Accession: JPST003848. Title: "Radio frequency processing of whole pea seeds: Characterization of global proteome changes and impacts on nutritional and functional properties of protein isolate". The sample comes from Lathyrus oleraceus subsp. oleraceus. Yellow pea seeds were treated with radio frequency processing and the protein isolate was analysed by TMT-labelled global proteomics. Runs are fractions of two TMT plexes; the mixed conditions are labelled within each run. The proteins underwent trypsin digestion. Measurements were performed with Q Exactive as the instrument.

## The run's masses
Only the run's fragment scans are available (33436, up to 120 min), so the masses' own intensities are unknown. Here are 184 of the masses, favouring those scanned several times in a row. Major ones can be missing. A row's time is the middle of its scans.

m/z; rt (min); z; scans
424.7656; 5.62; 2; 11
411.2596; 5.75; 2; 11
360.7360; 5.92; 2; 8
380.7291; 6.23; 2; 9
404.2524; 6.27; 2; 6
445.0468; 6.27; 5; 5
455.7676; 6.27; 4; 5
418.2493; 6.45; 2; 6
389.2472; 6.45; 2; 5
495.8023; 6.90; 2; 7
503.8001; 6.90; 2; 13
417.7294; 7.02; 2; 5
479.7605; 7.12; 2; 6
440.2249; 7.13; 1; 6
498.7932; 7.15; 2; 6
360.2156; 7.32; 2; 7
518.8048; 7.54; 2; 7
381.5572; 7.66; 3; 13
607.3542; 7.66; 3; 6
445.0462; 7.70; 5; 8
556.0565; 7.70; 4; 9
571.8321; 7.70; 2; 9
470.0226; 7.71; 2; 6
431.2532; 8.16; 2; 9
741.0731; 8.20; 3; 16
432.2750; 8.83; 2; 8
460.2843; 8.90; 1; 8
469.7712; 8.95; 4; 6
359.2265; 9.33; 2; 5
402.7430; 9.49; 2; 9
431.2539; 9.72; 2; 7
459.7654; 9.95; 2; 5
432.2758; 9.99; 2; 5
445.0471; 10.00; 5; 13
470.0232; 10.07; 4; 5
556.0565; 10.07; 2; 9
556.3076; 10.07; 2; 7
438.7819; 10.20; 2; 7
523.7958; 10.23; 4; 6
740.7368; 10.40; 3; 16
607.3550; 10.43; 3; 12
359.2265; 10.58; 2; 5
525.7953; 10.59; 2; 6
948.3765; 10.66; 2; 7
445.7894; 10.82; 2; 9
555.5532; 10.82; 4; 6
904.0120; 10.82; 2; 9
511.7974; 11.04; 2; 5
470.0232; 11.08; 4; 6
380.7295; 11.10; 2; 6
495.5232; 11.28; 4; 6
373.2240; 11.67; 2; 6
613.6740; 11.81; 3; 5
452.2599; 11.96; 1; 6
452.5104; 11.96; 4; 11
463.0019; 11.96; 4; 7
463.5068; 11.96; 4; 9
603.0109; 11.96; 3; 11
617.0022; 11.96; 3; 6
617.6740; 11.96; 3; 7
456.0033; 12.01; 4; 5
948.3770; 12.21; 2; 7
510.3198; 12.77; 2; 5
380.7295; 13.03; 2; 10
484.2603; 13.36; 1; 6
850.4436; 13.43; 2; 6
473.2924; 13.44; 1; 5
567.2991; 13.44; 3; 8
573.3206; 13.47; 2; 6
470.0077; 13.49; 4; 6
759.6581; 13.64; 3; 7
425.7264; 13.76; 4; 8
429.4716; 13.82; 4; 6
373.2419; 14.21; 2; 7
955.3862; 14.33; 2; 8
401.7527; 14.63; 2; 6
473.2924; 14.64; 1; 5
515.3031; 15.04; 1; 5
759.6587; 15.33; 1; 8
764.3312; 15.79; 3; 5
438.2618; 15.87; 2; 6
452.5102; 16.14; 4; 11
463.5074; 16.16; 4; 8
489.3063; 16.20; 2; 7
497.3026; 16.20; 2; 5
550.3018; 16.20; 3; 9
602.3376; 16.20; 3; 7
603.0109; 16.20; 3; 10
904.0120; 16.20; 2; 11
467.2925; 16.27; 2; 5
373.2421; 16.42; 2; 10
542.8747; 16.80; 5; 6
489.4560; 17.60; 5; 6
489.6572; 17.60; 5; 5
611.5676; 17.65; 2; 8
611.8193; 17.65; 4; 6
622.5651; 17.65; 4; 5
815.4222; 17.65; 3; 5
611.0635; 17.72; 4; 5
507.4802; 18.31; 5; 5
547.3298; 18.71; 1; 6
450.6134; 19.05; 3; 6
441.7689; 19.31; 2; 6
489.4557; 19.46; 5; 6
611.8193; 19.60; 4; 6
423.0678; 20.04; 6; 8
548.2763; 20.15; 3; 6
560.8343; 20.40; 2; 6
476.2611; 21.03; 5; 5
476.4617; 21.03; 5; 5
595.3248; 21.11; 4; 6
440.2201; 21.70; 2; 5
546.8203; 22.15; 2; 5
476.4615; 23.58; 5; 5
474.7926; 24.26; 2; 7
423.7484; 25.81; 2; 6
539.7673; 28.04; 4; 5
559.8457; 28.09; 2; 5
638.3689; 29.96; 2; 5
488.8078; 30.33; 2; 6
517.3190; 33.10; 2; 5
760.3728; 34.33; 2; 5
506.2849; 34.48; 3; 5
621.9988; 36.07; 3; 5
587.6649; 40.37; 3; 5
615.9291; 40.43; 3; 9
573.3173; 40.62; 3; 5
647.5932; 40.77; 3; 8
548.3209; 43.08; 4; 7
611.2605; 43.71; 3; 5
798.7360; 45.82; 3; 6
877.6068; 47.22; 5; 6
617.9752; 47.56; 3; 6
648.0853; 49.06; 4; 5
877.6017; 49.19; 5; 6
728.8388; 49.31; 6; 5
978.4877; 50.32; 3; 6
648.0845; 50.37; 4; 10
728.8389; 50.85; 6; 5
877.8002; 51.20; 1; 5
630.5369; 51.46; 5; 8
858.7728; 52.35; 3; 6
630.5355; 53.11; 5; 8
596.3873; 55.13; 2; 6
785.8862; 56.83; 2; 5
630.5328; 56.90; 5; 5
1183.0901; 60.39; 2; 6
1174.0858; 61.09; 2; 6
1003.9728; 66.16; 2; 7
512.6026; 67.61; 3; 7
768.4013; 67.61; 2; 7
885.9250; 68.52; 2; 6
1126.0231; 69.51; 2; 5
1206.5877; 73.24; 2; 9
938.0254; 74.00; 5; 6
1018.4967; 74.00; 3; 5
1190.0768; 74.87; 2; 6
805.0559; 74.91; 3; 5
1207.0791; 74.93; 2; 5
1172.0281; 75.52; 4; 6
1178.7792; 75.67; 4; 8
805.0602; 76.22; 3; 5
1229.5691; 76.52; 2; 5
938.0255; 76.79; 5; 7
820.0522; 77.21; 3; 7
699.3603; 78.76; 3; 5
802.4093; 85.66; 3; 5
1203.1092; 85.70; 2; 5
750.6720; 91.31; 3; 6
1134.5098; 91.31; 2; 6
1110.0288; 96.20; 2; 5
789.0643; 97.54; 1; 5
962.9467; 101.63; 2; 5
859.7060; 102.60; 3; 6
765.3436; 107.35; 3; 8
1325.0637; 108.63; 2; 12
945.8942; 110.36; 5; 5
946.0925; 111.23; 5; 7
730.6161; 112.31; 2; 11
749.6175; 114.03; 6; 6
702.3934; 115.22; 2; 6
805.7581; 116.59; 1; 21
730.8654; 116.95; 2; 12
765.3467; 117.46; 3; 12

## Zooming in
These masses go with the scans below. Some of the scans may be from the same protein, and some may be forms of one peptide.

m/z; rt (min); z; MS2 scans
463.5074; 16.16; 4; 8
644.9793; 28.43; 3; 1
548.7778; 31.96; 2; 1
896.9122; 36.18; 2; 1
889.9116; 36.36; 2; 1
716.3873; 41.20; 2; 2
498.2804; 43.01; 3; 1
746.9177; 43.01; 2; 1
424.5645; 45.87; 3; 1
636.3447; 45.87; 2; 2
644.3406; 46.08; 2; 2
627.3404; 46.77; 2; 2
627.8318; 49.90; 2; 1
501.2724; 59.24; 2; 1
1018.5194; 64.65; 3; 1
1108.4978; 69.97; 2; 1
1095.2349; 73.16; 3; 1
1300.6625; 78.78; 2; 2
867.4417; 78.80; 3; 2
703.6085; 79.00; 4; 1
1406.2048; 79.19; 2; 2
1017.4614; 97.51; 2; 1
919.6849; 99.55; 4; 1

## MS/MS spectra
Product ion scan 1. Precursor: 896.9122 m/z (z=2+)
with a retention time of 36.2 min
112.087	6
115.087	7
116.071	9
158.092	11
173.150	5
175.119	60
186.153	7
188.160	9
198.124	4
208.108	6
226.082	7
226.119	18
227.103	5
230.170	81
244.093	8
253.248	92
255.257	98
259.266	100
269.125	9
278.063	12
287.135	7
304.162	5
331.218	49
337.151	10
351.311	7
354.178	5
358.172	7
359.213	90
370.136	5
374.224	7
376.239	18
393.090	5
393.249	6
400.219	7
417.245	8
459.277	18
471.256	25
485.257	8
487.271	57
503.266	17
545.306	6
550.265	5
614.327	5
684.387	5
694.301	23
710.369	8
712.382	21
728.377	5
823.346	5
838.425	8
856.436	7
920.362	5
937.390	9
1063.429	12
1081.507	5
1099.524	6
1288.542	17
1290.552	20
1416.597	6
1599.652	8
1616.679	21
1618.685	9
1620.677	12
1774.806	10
Peaks accounted for: none
Proposed peptide: not identified

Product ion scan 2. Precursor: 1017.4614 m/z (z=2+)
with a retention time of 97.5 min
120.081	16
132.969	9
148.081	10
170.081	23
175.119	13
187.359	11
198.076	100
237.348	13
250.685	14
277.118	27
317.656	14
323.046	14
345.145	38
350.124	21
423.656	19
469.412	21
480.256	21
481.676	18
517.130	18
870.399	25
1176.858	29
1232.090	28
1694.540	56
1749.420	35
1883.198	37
Peaks accounted for: none
Proposed peptide: none found

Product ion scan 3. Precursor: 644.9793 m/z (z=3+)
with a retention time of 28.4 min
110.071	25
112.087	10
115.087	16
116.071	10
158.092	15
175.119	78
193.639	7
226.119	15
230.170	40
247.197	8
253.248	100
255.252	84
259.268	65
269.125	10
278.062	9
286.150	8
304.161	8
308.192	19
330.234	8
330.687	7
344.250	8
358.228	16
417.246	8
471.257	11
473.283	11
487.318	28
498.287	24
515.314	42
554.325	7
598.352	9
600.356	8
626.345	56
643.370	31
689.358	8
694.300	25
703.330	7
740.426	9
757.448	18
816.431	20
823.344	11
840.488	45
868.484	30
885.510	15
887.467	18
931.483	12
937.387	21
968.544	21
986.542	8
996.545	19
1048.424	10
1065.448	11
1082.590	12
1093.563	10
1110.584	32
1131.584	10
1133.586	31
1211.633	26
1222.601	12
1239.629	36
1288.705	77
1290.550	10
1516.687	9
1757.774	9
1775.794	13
Peaks accounted for:
* 175.12 = y1 +R
* 304.16 = y2 +E
* 417.25 = y3 +L
* 694.30 = y5 +C[+45.9877]Q
* 823.34 = y6 +E
* 937.39 = y7 +N
* 1065.45 = y8 +Q
* 1290.55 = y10 +PQ
* 193.64 = b1^2 +[+229.1629]-R
* 515.31 = b2 +E
* 643.37 = b3 +Q
* 740.43 = b4 +P
* 868.48 = b5 +Q
* 996.55 = b6 +Q
* 1110.58 = b7 +N
* 1239.63 = b8 +E
* 1516.69 = b10 +C[+45.9877]Q
* 158.09 = y1-NH3
* 286.15 = y2-H2O
* 1048.42 = y8-NH3
* 498.29 = b2-NH3
* 626.35 = b3-NH3
* 1093.56 = b7-NH3
* 1222.60 = b8-NH3
* 487.32 = a2
* 840.49 = a5
* 968.54 = a6
* 1082.59 = a7
* 1211.63 = a8
* 112.09 = immonium R-NH3
* 230.17 = tag ion
Proposed peptide: [+229.1629]-REQPQQNEC[+45.9877]QLER (strong)
From: Legumin A (LEGA, P02857)

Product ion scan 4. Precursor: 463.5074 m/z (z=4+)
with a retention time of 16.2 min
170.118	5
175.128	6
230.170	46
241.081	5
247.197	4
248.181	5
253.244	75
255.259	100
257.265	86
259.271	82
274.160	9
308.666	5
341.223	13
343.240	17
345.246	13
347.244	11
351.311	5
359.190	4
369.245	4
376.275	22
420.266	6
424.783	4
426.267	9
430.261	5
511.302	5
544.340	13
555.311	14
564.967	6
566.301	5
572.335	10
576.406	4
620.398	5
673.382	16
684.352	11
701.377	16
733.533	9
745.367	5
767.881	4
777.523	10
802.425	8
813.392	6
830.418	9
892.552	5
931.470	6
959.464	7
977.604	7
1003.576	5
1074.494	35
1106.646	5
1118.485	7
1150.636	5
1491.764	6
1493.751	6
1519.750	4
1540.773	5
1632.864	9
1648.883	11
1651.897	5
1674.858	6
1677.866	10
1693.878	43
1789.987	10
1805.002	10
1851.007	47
Peaks accounted for: none
Proposed peptide: no confident match

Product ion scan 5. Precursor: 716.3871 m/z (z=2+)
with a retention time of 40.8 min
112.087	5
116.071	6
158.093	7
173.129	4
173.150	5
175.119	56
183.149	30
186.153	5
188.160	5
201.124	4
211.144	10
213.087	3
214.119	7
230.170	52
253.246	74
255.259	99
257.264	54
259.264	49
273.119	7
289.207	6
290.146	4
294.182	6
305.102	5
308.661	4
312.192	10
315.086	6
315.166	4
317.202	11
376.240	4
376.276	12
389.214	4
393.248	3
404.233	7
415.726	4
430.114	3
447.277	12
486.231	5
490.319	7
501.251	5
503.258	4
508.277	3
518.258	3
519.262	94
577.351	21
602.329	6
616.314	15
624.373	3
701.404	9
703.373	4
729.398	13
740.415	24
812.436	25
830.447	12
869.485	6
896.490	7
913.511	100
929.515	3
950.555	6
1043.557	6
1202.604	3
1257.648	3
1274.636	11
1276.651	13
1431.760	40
Peaks accounted for:
* 175.12 = y1 +R
* 290.15 = y2 +D
* 389.21 = y3 +V
* 503.26 = y4 +N
* 602.33 = y5 +V
* 703.37 = y6 +T
* 913.51 = y8 +PI
* 317.20 = b1 +[TMT6plex]-S
* 404.23 = b2 +S
* 519.26 = b3 +D
* 616.31 = b4 +P
* 729.40 = b5 +I
* 830.45 = b6 +T
* 929.52 = b7 +V
* 1043.56 = b8 +N
* 1257.65 = b10 +VD
* 158.09 = y1-NH3
* 273.12 = y2-NH3
* 486.23 = y4-NH3
* 896.49 = y8-NH3
* 501.25 = b3-H2O
* 812.44 = b6-H2O
* 289.21 = a1
* 376.24 = a2
* 701.40 = a5
* 1431.76 = precursor
* 294.18 = internal PIT-H2O
* 312.19 = internal PIT
* 315.17 = internal TVN
* 624.37 = internal PITVNV
* 112.09 = immonium R-NH3
* 230.17 = tag ion
Proposed peptide: [TMT6plex]-SSDPITVNVDR (very strong)
From: Protein disulfide-isomerase (KIW84_076133, A0A9D4VVN5)

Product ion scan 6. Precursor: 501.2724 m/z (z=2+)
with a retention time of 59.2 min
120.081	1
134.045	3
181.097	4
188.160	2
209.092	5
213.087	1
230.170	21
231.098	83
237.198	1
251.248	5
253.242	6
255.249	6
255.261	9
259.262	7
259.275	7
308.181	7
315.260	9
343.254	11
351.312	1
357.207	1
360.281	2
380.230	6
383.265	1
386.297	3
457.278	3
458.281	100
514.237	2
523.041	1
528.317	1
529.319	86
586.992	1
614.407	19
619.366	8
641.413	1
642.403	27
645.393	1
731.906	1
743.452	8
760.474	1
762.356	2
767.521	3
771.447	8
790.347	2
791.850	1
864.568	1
Peaks accounted for:
* 134.05 = y1 +D
* 231.10 = y2 +P
* 343.25 = b1 +[TMT6plex]-L
* 458.28 = b2 +D
* 529.32 = b3 +A
* 642.40 = b4 +L
* 771.45 = b5 +E
* 213.09 = y2-H2O
* 315.26 = a1
* 614.41 = a4
* 743.45 = a5
* 230.17 = tag ion
Proposed peptide: [TMT6plex]-LDALEPD (very strong)
From: Legumin A (LEGA, P02857)

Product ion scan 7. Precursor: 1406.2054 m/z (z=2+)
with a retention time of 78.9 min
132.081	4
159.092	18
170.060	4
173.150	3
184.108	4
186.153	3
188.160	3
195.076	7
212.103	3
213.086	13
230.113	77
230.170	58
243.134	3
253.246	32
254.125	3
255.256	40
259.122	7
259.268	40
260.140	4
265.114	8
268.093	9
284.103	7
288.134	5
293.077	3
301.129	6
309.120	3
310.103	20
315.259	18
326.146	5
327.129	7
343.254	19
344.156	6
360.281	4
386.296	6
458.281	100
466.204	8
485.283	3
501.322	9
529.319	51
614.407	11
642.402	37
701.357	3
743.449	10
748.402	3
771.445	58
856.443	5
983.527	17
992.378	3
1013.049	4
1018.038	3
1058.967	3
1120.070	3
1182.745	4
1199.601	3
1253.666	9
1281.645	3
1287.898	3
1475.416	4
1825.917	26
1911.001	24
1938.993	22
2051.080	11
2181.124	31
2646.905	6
Relative to scan 6, the neutral mass is about 1809.87 Da heavier. Shared peaks include scan 6's b1, b2, b3, b4 and b5.
Peaks accounted for:
* 230.11 = y2 +PN
* 344.16 = y3 +N
* 343.25 = b1 +[TMT6plex]-L
* 458.28 = b2 +D
* 529.32 = b3 +A
* 642.40 = b4 +L
* 771.45 = b5 +E
* 983.53 = b7 +PD
* 1253.67 = b9 +NR
* 748.40 = b11^2 +IE
* 856.44 = b13^2 +SE
* 1825.92 = b15 +GG
* 1938.99 = b16 +L
* 2181.12 = b18 +IE
* 212.10 = y2-H2O
* 213.09 = y2-NH3
* 326.15 = y3-H2O
* 327.13 = y3-NH3
* 1018.04 = b17-NH3^2
* 315.26 = a1
* 501.32 = a3
* 614.41 = a4
* 743.45 = a5
* 1911.00 = a16
* 243.13 = internal LE
* 260.14 = internal TW-CO
* 288.13 = internal TW
* 301.13 = internal WN
* 159.09 = immonium W
* 230.17 = tag ion
Proposed peptide: [TMT6plex]-LDALEPDNRIESEGGLIETWNPN (very strong)
From: Legumin A (LEGA, P02857)

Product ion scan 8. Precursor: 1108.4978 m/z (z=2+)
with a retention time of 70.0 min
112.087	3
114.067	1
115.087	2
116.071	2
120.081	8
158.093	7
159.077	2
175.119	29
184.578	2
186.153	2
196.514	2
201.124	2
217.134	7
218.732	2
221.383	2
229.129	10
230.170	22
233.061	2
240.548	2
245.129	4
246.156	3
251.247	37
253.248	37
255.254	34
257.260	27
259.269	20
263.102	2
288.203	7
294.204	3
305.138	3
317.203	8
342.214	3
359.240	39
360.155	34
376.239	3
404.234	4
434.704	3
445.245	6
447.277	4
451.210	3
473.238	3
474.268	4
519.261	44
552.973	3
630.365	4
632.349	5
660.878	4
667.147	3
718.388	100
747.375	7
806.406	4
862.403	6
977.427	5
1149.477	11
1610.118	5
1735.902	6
Peaks accounted for:
* 175.12 = y1 +R
* 246.16 = y2 +A
* 359.24 = y3 +I
* 474.27 = y4 +D
* 718.39 = y6 +PF
* 317.20 = b1 +[TMT6plex]-S
* 404.23 = b2 +S
* 519.26 = b3 +D
* 632.35 = b4 +I
* 747.38 = b5 +D
* 862.40 = b6 +D
* 977.43 = b7 +D
* 1149.48 = b9 +GD
* 158.09 = y1-NH3
* 229.13 = y2-NH3
* 342.21 = y3-NH3
* 376.24 = a2
* 217.13 = internal PF-CO
* 245.13 = internal PF
* 263.10 = internal DF
* 360.16 = internal DPF
* 473.24 = internal PFDI
* 112.09 = immonium R-NH3
* 120.08 = immonium F
* 230.17 = tag ion
Proposed peptide: [TMT6plex]-SSDIDDDGDFSDPFDIAR (very strong)
From: Calcium-transporting ATPase (KIW84_013955, A0A9D5GYH7)

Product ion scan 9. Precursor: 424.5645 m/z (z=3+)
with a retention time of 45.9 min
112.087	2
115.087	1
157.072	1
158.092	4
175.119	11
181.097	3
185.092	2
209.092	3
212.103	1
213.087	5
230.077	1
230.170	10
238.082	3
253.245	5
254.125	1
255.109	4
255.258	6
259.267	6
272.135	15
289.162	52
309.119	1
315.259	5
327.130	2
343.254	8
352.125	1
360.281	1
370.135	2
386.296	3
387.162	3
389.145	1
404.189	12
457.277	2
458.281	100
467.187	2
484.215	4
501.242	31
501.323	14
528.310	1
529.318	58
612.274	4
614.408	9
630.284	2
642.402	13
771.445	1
Against scan 6, this peptide measures about 270.14 Da heavier. The peaks in common include that scan's b1, b2, b3, b4 and b5. Shifted by that mass: scan 6's y1 to 404.19 (y3 here), y2 to 501.24 (y4 here).
Peaks accounted for:
* 175.12 = y1 +R
* 289.16 = y2 +N
* 404.19 = y3 +D
* 501.24 = y4 +P
* 630.28 = y5 +E
* 343.25 = b1 +[TMT6plex]-L
* 458.28 = b2 +D
* 529.32 = b3 +A
* 642.40 = b4 +L
* 771.45 = b5 +E
* 158.09 = y1-NH3
* 272.14 = y2-NH3
* 387.16 = y3-NH3
* 484.22 = y4-NH3
* 612.27 = y5-H2O
* 315.26 = a1
* 501.32 = a3
* 614.41 = a4
* 185.09 = internal PD-CO
* 213.09 = internal PD
* 230.08 = internal DN
* 327.13 = internal PDN
* 112.09 = immonium R-NH3
* 230.17 = tag ion
Proposed peptide: [TMT6plex]-LDALEPDNR (very strong)
From: Legumin A (LEGA, P02857)

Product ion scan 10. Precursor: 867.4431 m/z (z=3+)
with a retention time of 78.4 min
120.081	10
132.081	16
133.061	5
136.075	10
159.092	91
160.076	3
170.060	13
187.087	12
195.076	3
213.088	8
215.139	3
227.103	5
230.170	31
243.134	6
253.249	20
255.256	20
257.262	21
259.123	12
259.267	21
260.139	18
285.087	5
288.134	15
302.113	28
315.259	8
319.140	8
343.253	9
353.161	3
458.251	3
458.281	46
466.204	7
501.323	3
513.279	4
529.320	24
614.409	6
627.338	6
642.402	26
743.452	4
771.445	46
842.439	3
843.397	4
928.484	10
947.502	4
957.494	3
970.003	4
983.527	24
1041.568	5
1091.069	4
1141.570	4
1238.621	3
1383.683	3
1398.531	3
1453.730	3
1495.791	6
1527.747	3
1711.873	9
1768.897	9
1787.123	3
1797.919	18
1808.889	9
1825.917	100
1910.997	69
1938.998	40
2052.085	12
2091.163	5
Relative to scan 7, this peptide measures about 211.09 Da lighter. The peaks in common include scan 7's b1, b2, b3, b4, b5, b7, b15 and b16.
Peaks accounted for:
* 133.06 = y1 +N
* 319.14 = y2 +W
* 343.25 = b1 +[TMT6plex]-L
* 458.28 = b2 +D
* 529.32 = b3 +A
* 642.40 = b4 +L
* 771.45 = b5 +E
* 983.53 = b7 +PD
* 627.34 = b9^2 +NR
* 1495.79 = b11 +IE
* 1711.87 = b13 +SE
* 1768.90 = b14 +G
* 1825.92 = b15 +G
* 1939.00 = b16 +L
* 970.00 = b16^2
* 2052.09 = b17 +I
* 1091.07 = b18^2 +E
* 302.11 = y2-NH3
* 1808.89 = b15-NH3
* 315.26 = a1
* 501.32 = a3
* 614.41 = a4
* 743.45 = a5
* 1797.92 = a15
* 1911.00 = a16
* 213.09 = internal PD
* 215.14 = internal LE-CO
* 227.10 = internal EP
* 243.13 = internal LE
* 260.14 = internal TW-CO
* 288.13 = internal TW
* 513.28 = internal NRIE
* 159.09 = immonium W
* 230.17 = tag ion
Proposed peptide: [TMT6plex]-LDALEPDNRIESEGGLIETWN (very strong)
From: Legumin A (LEGA, P02857)

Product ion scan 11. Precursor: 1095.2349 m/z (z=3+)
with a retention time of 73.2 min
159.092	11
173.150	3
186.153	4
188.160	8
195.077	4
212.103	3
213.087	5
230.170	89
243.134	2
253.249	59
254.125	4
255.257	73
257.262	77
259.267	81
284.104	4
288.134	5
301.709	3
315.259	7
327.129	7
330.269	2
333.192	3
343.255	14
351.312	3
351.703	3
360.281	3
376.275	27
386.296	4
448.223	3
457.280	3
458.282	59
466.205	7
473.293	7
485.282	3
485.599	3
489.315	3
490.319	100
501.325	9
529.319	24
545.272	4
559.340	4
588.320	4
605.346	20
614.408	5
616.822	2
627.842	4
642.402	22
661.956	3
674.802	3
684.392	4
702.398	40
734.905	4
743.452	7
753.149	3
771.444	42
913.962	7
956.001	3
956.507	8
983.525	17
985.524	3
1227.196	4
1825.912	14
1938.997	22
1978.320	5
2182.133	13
Peaks accounted for:
* 376.28 = y1 +K[TMT6plex]
* 490.32 = y2 +N
* 605.35 = y3 +N[Deamidated]
* 702.40 = y4 +P
* 351.70 = y4^2
* 343.26 = b1 +[TMT6plex]-L
* 458.28 = b2 +D
* 529.32 = b3 +A
* 642.40 = b4 +L
* 771.44 = b5 +E
* 983.53 = b7 +PD
* 1825.91 = b15
* 1939.00 = b16 +L
* 473.29 = y2-NH3
* 588.32 = y3-NH3
* 684.39 = y4-H2O
* 315.26 = a1
* 501.33 = a3
* 614.41 = a4
* 743.45 = a5
* 212.10 = internal NP
* 213.09 = internal PD
* 243.13 = internal LE
* 288.13 = internal TW
* 327.13 = internal PDN
* 159.09 = immonium W
* 230.17 = tag ion
Proposed peptide: [TMT6plex]-LDALEPDNRIESEGGLIETWNPN[Deamidated]NK[TMT6plex] (weak)
From: Legumin A (LEGA, P02857), if the peptide is right

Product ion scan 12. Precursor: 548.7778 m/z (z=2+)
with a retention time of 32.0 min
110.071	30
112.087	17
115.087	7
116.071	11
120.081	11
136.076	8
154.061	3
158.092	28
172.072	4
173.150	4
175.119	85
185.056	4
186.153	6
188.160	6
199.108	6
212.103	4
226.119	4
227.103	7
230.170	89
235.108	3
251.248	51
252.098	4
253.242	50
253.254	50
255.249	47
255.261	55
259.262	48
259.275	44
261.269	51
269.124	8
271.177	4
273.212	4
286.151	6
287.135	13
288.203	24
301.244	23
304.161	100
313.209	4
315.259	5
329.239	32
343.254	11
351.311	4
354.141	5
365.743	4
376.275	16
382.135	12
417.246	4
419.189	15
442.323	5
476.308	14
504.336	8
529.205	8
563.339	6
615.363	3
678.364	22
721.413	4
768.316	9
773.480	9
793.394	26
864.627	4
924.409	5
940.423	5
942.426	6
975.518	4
Peaks accounted for:
* 175.12 = y1 +R
* 304.16 = y2 +E
* 419.19 = y3 +D
* 768.32 = y6 +FSD
* 329.24 = b1 +[TMT6plex]-V
* 476.31 = b2 +F
* 563.34 = b3 +S
* 678.36 = b4 +D
* 793.39 = b5 +D
* 158.09 = y1-NH3
* 286.15 = y2-H2O
* 287.14 = y2-NH3
* 301.24 = a1
* 112.09 = immonium R-NH3
* 120.08 = immonium F
* 230.17 = tag ion
Proposed peptide: [TMT6plex]-VFSDDER (very strong)
From: PB1 domain-containing protein (KIW84_066001, A0A9D5A842)

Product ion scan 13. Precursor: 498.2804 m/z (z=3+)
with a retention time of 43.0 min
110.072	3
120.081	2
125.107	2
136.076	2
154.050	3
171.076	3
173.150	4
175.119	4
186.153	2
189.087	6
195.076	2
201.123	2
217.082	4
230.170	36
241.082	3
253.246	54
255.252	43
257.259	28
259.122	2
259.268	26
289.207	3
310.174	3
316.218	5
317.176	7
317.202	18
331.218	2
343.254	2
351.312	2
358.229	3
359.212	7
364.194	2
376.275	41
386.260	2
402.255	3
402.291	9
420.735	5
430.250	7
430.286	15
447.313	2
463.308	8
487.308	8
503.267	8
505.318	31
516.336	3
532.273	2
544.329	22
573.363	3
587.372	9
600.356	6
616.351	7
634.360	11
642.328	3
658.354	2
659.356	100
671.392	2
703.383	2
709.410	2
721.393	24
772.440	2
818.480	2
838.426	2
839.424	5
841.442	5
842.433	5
Peaks accounted for:
* 376.28 = y1 +K[TMT6plex]
* 505.32 = y2 +E
* 634.36 = y3 +E
* 721.39 = y4 +S
* 532.27 = y7^2 +NDI
* 317.20 = b1 +[TMT6plex]-S
* 430.29 = b2 +L
* 544.33 = b3 +N
* 659.36 = b4 +D
* 772.44 = b5 +I
* 487.31 = y2-H2O
* 616.35 = y3-H2O
* 703.38 = y4-H2O
* 642.33 = b4-NH3
* 289.21 = a1
* 402.29 = a2
* 516.34 = a3
* 189.09 = internal SE-CO
* 201.12 = internal IS
* 217.08 = internal SE
* 230.17 = tag ion
Proposed peptide: [TMT6plex]-SLNDISEEK[TMT6plex] (very strong)
From: inositol-1,3,4-trisphosphate 5/6-kinase (KIW84_041840, A0A9D4XB81)

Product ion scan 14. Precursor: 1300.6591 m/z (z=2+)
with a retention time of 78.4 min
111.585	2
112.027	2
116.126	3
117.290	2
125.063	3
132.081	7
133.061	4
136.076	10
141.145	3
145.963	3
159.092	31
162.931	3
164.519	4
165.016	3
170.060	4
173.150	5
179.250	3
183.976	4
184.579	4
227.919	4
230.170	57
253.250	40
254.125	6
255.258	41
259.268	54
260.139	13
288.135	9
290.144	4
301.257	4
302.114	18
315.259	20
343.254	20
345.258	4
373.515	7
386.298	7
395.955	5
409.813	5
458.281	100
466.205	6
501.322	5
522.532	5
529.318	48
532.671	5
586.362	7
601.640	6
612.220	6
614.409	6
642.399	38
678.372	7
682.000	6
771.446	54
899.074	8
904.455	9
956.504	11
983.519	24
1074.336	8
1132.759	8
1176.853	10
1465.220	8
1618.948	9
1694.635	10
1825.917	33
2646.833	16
Same neutral mass as scan 10, at another charge and at about the same time. Shared peaks include that scan's b1, b2, b3, b4, b5, b7, b15 and y1.
Peaks accounted for:
* 133.06 = y1 +N
* 343.25 = b1 +[TMT6plex]-L
* 458.28 = b2 +D
* 529.32 = b3 +A
* 642.40 = b4 +L
* 771.45 = b5 +E
* 983.52 = b7 +PD
* 1825.92 = b15
* 302.11 = y2-NH3
* 904.46 = b15-H2O^2
* 315.26 = a1
* 501.32 = a3
* 614.41 = a4
* 260.14 = internal TW-CO
* 288.14 = internal TW
* 159.09 = immonium W
* 230.17 = tag ion
Proposed peptide: [TMT6plex]-LDALEPDNRIESEGGLIETWN (strong)
From: Legumin A (LEGA, P02857)

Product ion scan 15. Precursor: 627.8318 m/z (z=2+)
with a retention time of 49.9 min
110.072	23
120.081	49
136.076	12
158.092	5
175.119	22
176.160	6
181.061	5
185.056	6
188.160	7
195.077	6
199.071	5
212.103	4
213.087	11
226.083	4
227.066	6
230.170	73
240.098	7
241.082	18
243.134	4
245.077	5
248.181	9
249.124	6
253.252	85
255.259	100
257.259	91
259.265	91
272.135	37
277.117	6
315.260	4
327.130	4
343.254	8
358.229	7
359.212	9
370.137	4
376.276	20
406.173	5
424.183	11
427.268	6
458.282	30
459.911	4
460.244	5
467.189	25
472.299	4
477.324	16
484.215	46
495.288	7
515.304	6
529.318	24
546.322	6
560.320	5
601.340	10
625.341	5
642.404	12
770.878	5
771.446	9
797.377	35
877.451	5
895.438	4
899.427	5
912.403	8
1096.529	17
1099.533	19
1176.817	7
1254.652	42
Against scan 9, the neutral mass is about 17.02 Da lighter. The peaks in common include scan 9's b1, b2, b3, b4, b5 and y1. Shifted by that mass: that scan's y2 to 272.14, y4 to 484.22.
Peaks accounted for:
* 175.12 = y1 +R
* 272.14 = y2 +N[Ammonia-loss]
* 484.22 = y4 +PD
* 797.38 = y7 +ALE
* 912.40 = y8 +D
* 343.25 = b1 +[TMT6plex]-L
* 458.28 = b2 +D
* 529.32 = b3 +A
* 642.40 = b4 +L
* 771.45 = b5 +E
* 158.09 = y1-NH3
* 370.14 = y3-NH3
* 467.19 = y4-NH3
* 315.26 = a1
* 1254.65 = precursor
* 230.17 = tag ion
Proposed peptide: [TMT6plex]-LDALEPDN[Ammonia-loss]R (moderate)
From: Legumin A (LEGA, P02857), if the peptide is right

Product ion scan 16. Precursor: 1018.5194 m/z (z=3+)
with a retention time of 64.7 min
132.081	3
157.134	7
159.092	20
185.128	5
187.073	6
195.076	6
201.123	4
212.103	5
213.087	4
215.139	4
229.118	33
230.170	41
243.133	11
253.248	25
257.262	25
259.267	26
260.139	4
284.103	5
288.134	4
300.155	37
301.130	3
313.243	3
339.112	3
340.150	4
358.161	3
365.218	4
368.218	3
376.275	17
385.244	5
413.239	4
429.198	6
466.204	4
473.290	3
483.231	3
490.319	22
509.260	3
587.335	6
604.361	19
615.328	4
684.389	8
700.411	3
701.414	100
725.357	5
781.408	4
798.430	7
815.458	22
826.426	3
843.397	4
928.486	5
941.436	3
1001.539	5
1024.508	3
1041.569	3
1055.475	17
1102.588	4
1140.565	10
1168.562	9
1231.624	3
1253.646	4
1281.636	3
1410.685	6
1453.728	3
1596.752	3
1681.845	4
Peaks accounted for:
* 376.28 = y1 +K[TMT6plex]
* 490.32 = y2 +N
* 604.36 = y3 +N
* 701.41 = y4 +P
* 815.46 = y5 +N
* 1001.54 = y6 +W
* 1102.59 = y7 +T
* 1231.62 = y8 +E
* 229.12 = b2 +LD
* 300.16 = b3 +A
* 413.24 = b4 +L
* 1024.51 = b9
* 1596.75 = b15
* 473.29 = y2-NH3
* 587.34 = y3-NH3
* 684.39 = y4-NH3
* 798.43 = y5-NH3
* 1168.56 = b21-NH3^2
* 201.12 = a2
* 385.24 = a4
* 157.13 = internal AL-CO
* 185.13 = internal AL
* 187.07 = internal DA
* 212.10 = internal NP
* 213.09 = internal PD
* 215.14 = internal LE-CO
* 243.13 = internal LE
* 260.14 = internal TW-CO
* 288.13 = internal TW
* 301.13 = internal WN
* 429.20 = internal DALE
* 483.23 = internal PDNR
* 725.36 = internal PDNRIE
* 159.09 = immonium W
* 230.17 = tag ion
Proposed peptide: LDALEPDNRIESEGGLIETWNPNNK[TMT6plex] (very strong)
From: Legumin A (LEGA, P02857)

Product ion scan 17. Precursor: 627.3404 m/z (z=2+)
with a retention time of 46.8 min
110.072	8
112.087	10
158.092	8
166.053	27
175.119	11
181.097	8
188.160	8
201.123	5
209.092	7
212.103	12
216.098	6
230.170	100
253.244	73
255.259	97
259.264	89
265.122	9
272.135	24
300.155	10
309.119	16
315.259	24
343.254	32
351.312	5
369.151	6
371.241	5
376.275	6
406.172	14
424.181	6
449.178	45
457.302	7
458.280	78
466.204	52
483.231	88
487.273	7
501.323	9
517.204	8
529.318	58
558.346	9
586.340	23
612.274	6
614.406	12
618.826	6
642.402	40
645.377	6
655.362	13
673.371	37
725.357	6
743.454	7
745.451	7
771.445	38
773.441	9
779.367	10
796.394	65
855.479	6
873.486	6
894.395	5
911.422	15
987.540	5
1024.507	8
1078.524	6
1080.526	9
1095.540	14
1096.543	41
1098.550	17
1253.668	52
Against scan 9, the neutral mass is about 18.01 Da lighter. Shared peaks include that scan's b1, b2, b3, b4, b5 and y1. Shifted by that mass: that scan's y4 to 483.23, y5 to 612.27.
Peaks accounted for:
* 175.12 = y1 +R
* 483.23 = y4 +PD[Dehydrated]N
* 612.27 = y5 +E
* 725.36 = y6 +L
* 796.39 = y7 +A
* 911.42 = y8 +D
* 343.25 = b1 +[TMT6plex]-L
* 458.28 = b2 +D
* 529.32 = b3 +A
* 642.40 = b4 +L
* 771.45 = b5 +E
* 158.09 = y1-NH3
* 272.14 = y2-NH3
* 369.15 = y3-NH3
* 466.20 = y4-NH3
* 779.37 = y7-NH3
* 894.40 = y8-NH3
* 315.26 = a1
* 501.32 = a3
* 614.41 = a4
* 743.45 = a5
* 618.83 = precursor-NH3^2
* 1253.67 = precursor
* 300.16 = internal DAL
* 309.12 = internal PD[Dehydrated]N
* 112.09 = immonium R-NH3
* 230.17 = tag ion
Proposed peptide: [TMT6plex]-LDALEPD[Dehydrated]NR (strong)
From: Legumin A (LEGA, P02857)

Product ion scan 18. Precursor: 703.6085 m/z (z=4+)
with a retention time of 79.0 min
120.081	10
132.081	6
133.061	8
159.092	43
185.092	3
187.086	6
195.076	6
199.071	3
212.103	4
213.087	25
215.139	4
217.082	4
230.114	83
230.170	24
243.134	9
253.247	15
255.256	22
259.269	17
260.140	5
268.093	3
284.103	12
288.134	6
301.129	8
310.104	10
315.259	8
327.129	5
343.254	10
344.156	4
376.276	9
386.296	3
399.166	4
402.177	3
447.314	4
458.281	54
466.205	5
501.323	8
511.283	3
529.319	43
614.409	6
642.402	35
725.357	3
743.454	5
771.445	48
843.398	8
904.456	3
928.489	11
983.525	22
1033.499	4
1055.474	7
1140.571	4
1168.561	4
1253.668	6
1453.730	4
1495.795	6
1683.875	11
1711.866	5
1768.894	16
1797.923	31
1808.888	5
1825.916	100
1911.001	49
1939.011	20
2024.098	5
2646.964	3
The same neutral mass as scan 7, at another charge and at about the same time. Shared peaks include scan 7's b4, b5, b7, b9, b15, b16, y2 and y3.
Peaks accounted for:
* 133.06 = y1 +N
* 230.11 = y2 +P
* 344.16 = y3 +N
* 343.25 = b1 +[TMT6plex]-L
* 458.28 = b2 +D
* 529.32 = b3 +A
* 642.40 = b4 +L
* 771.45 = b5 +E
* 983.53 = b7 +PD
* 1253.67 = b9 +NR
* 1495.80 = b11 +IE
* 1711.87 = b13 +SE
* 1768.89 = b14 +G
* 1825.92 = b15 +G
* 1939.01 = b16 +L
* 212.10 = y2-H2O
* 213.09 = y2-NH3
* 327.13 = y3-NH3
* 1168.56 = y21-H2O^2
* 1808.89 = b15-NH3
* 904.46 = b15-H2O^2
* 315.26 = a1
* 501.32 = a3
* 614.41 = a4
* 743.45 = a5
* 1683.88 = a13
* 1797.92 = a15
* 1911.00 = a16
* 199.07 = internal ES-H2O
* 215.14 = internal LE-CO
* 217.08 = internal ES
* 243.13 = internal LE
* 260.14 = internal TW-CO
* 288.13 = internal TW
* 301.13 = internal WN
* 402.18 = internal TWN
* 725.36 = internal PDNRIE
* 159.09 = immonium W
* 230.17 = tag ion
Proposed peptide: [TMT6plex]-LDALEPDNRIESEGGLIETWNPN (very strong)
From: Legumin A (LEGA, P02857)

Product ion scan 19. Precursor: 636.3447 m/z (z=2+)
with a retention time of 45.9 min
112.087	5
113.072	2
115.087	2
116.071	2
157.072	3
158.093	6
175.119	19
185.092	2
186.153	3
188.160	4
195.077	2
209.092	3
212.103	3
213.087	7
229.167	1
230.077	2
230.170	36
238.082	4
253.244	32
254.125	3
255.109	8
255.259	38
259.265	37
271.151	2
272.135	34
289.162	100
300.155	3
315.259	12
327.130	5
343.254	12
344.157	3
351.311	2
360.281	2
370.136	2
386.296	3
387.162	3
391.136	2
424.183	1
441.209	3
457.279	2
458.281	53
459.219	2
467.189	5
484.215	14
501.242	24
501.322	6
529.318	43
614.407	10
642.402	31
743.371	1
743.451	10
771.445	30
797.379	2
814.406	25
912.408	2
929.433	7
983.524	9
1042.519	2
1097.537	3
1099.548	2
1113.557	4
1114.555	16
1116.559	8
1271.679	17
Same neutral mass as scan 9, at another charge and at about the same time. Recurring here: that scan's b1, b2, b3, b4, b5, y1, y2 and y4.
Peaks accounted for:
* 175.12 = y1 +R
* 289.16 = y2 +N
* 501.24 = y4 +PD
* 743.37 = y6 +LE
* 814.41 = y7 +A
* 929.43 = y8 +D
* 343.25 = b1 +[TMT6plex]-L
* 458.28 = b2 +D
* 529.32 = b3 +A
* 642.40 = b4 +L
* 771.45 = b5 +E
* 983.52 = b7 +PD
* 158.09 = y1-NH3
* 271.15 = y2-H2O
* 272.14 = y2-NH3
* 387.16 = y3-NH3
* 484.22 = y4-NH3
* 797.38 = y7-NH3
* 912.41 = y8-NH3
* 315.26 = a1
* 501.32 = a3
* 614.41 = a4
* 743.45 = a5
* 1271.68 = precursor
* 185.09 = internal PD-CO
* 213.09 = internal PD
* 230.08 = internal DN
* 300.16 = internal DAL
* 327.13 = internal PDN
* 112.09 = immonium R-NH3
* 230.17 = tag ion
Proposed peptide: [TMT6plex]-LDALEPDNR (very strong)
From: Legumin A (LEGA, P02857)

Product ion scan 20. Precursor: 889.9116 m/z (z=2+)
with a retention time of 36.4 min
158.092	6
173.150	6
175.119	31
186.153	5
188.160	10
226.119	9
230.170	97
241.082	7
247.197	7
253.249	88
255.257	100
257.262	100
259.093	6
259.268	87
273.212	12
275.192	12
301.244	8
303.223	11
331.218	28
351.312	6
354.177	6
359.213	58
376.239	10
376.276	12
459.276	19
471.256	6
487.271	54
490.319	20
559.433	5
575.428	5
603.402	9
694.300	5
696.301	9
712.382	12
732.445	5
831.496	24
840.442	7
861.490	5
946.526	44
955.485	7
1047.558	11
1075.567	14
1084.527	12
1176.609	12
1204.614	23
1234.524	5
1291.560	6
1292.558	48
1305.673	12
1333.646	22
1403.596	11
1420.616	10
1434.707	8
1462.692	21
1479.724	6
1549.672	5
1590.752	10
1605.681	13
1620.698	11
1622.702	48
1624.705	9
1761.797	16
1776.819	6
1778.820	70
Peaks accounted for:
* 175.12 = y1 +R
* 696.30 = y5
* 1292.56 = y10
* 1420.62 = y11 +Q
* 359.21 = b1 +[+229.1629]-E
* 487.27 = b2 +Q
* 712.38 = b4 +PQ
* 840.44 = b5 +Q
* 1234.52 = b8 +NEC[+47.9847]
* 158.09 = y1-NH3
* 1403.60 = y11-NH3
* 331.22 = a1
* 459.28 = a2
* 1778.82 = precursor
* 354.18 = internal QPQ
* 230.17 = tag ion
Proposed peptide: [+229.1629]-EQPQQNEC[+47.9847]QLER (weak)
From: Legumin A (LEGA, P02857), if the peptide is right

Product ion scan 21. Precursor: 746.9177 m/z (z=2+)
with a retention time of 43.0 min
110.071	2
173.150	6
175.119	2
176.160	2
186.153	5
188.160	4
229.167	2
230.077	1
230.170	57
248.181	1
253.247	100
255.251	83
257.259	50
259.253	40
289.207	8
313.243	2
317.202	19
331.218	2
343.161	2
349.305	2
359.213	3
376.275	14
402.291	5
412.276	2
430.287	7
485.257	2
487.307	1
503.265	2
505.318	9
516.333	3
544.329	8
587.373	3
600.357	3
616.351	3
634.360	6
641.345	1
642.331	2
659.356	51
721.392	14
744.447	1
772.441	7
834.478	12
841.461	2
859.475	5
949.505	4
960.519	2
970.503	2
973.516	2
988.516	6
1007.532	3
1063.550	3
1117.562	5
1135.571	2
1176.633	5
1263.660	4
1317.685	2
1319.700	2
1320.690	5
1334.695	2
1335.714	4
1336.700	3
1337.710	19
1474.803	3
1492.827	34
The same neutral mass as scan 13, at another charge and at about the same time. Shared peaks include that scan's b2, b3, b4, b5, y1, y2, y3 and y4.
Peaks accounted for:
* 376.28 = y1 +K[TMT6plex]
* 505.32 = y2 +E
* 634.36 = y3 +E
* 721.39 = y4 +S
* 834.48 = y5 +I
* 949.51 = y6 +D
* 1063.55 = y7 +N
* 1176.63 = y8 +L
* 317.20 = b1 +[TMT6plex]-S
* 430.29 = b2 +L
* 544.33 = b3 +N
* 659.36 = b4 +D
* 772.44 = b5 +I
* 859.48 = b6 +S
* 988.52 = b7 +E
* 1117.56 = b8 +E
* 487.31 = y2-H2O
* 616.35 = y3-H2O
* 412.28 = b2-H2O
* 641.35 = b4-H2O
* 642.33 = b4-NH3
* 841.46 = b6-H2O
* 970.50 = b7-H2O
* 289.21 = a1
* 402.29 = a2
* 516.33 = a3
* 744.45 = a5
* 960.52 = a7
* 1492.83 = precursor
* 343.16 = internal LND
* 230.17 = tag ion
Proposed peptide: [TMT6plex]-SLNDISEEK[TMT6plex] (very strong)
From: inositol-1,3,4-trisphosphate 5/6-kinase (KIW84_041840, A0A9D4XB81)

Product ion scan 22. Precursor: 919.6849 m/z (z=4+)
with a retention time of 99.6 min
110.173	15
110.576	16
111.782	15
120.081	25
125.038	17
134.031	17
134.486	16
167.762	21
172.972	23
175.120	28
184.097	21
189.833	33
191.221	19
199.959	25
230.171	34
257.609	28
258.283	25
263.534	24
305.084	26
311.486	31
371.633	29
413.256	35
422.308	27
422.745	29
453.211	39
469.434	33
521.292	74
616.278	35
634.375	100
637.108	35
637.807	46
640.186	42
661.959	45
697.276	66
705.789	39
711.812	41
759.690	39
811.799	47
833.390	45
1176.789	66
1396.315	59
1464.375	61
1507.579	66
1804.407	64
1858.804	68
Peaks accounted for:
* 175.12 = y1 +R
* 453.21 = y3 +YD
* 697.28 = y5 +DE
* 521.29 = b2 +[TMT6plex]-YQ
* 634.38 = b3 +L
* 230.17 = tag ion
Proposed peptide: [TMT6plex]-YQLPNEDLDSLISVTTDEDLENMIDEYDR isolated at M+1 (weak) or [TMT6plex]-YQLPNEDLDALITVTTDEDVENM[Oxidation]IDEYDR isolated at M+1 (very weak)
Different peptides fit this precursor.
From: PB1 domain-containing protein (KIW84_066001, A0A9D5A842), if the peptide is right

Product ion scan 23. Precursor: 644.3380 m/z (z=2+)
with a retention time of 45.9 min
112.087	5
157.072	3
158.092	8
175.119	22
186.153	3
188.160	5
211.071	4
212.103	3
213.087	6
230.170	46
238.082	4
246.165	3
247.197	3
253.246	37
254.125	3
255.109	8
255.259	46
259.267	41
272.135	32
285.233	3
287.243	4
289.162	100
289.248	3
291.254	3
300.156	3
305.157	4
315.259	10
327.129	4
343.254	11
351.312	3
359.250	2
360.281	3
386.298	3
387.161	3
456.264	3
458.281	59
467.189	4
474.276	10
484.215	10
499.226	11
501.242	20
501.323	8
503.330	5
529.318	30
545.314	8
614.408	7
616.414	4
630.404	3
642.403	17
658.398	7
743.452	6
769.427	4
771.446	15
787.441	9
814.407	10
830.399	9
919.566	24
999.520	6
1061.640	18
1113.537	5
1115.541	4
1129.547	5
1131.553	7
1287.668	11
Peaks accounted for: none
Proposed peptide: no peptide assigned

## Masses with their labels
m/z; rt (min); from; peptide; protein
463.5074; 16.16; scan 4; unknown; -
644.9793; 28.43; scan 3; [+229.1629]-REQPQQNEC[+45.9877]QLER; LEGA
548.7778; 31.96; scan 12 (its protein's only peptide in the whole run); [TMT6plex]-VFSDDER; PB1 domain-containing protein (A0A9D5A842) (rests on one peptide)
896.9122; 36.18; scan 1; unknown; -
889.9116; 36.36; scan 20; [+229.1629]-EQPQQNEC[+47.9847]QLER (only a guess); LEGA, if the peptide is right
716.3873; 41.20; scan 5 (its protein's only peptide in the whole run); [TMT6plex]-SSDPITVNVDR; Protein disulfide-isomerase (A0A9D4VVN5) (rests on one peptide)
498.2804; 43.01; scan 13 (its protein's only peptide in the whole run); [TMT6plex]-SLNDISEEK[TMT6plex]; inositol-1,3,4-trisphosphate 5/6-kinase (A0A9D4XB81) (rests on one peptide)
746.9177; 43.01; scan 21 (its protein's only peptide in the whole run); [TMT6plex]-SLNDISEEK[TMT6plex]; inositol-1,3,4-trisphosphate 5/6-kinase (A0A9D4XB81) (rests on one peptide)
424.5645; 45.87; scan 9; [TMT6plex]-LDALEPDNR; LEGA
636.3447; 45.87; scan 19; [TMT6plex]-LDALEPDNR; LEGA
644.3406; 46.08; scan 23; unknown; -
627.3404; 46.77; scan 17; [TMT6plex]-LDALEPD[Dehydrated]NR; LEGA
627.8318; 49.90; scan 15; [TMT6plex]-LDALEPDN[Ammonia-loss]R (uncertain); LEGA, if the peptide is right
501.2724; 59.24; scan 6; [TMT6plex]-LDALEPD; LEGA
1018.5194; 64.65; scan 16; LDALEPDNRIESEGGLIETWNPNNK[TMT6plex]; LEGA
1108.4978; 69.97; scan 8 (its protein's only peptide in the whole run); [TMT6plex]-SSDIDDDGDFSDPFDIAR; Calcium-transporting ATPase (A0A9D5GYH7) (rests on one peptide)
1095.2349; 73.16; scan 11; [TMT6plex]-LDALEPDNRIESEGGLIETWNPN[Deamidated]NK[TMT6plex] (only a guess); LEGA, if the peptide is right
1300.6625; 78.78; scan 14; [TMT6plex]-LDALEPDNRIESEGGLIETWN; LEGA
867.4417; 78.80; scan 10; [TMT6plex]-LDALEPDNRIESEGGLIETWN; LEGA
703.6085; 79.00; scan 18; [TMT6plex]-LDALEPDNRIESEGGLIETWNPN; LEGA
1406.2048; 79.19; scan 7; [TMT6plex]-LDALEPDNRIESEGGLIETWNPN; LEGA
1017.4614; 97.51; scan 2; unknown; -
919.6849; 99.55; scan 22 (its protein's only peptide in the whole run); [TMT6plex]-YQLPNEDLDSLISVTTDEDLENMIDEYDR isolated at M+1 (only a guess); PB1 domain-containing protein (A0A9D5A842), if the peptide is right (rests on one peptide)

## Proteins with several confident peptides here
- Scans 3, 6, 7, 9, 10, 14, 16, 17, 18 and 19: 6 peptides of Legumin A (LEGA, P02857). These scans cover residues 23-60 of its 517 residues. Scans 11, 15 and 20 may belong here too.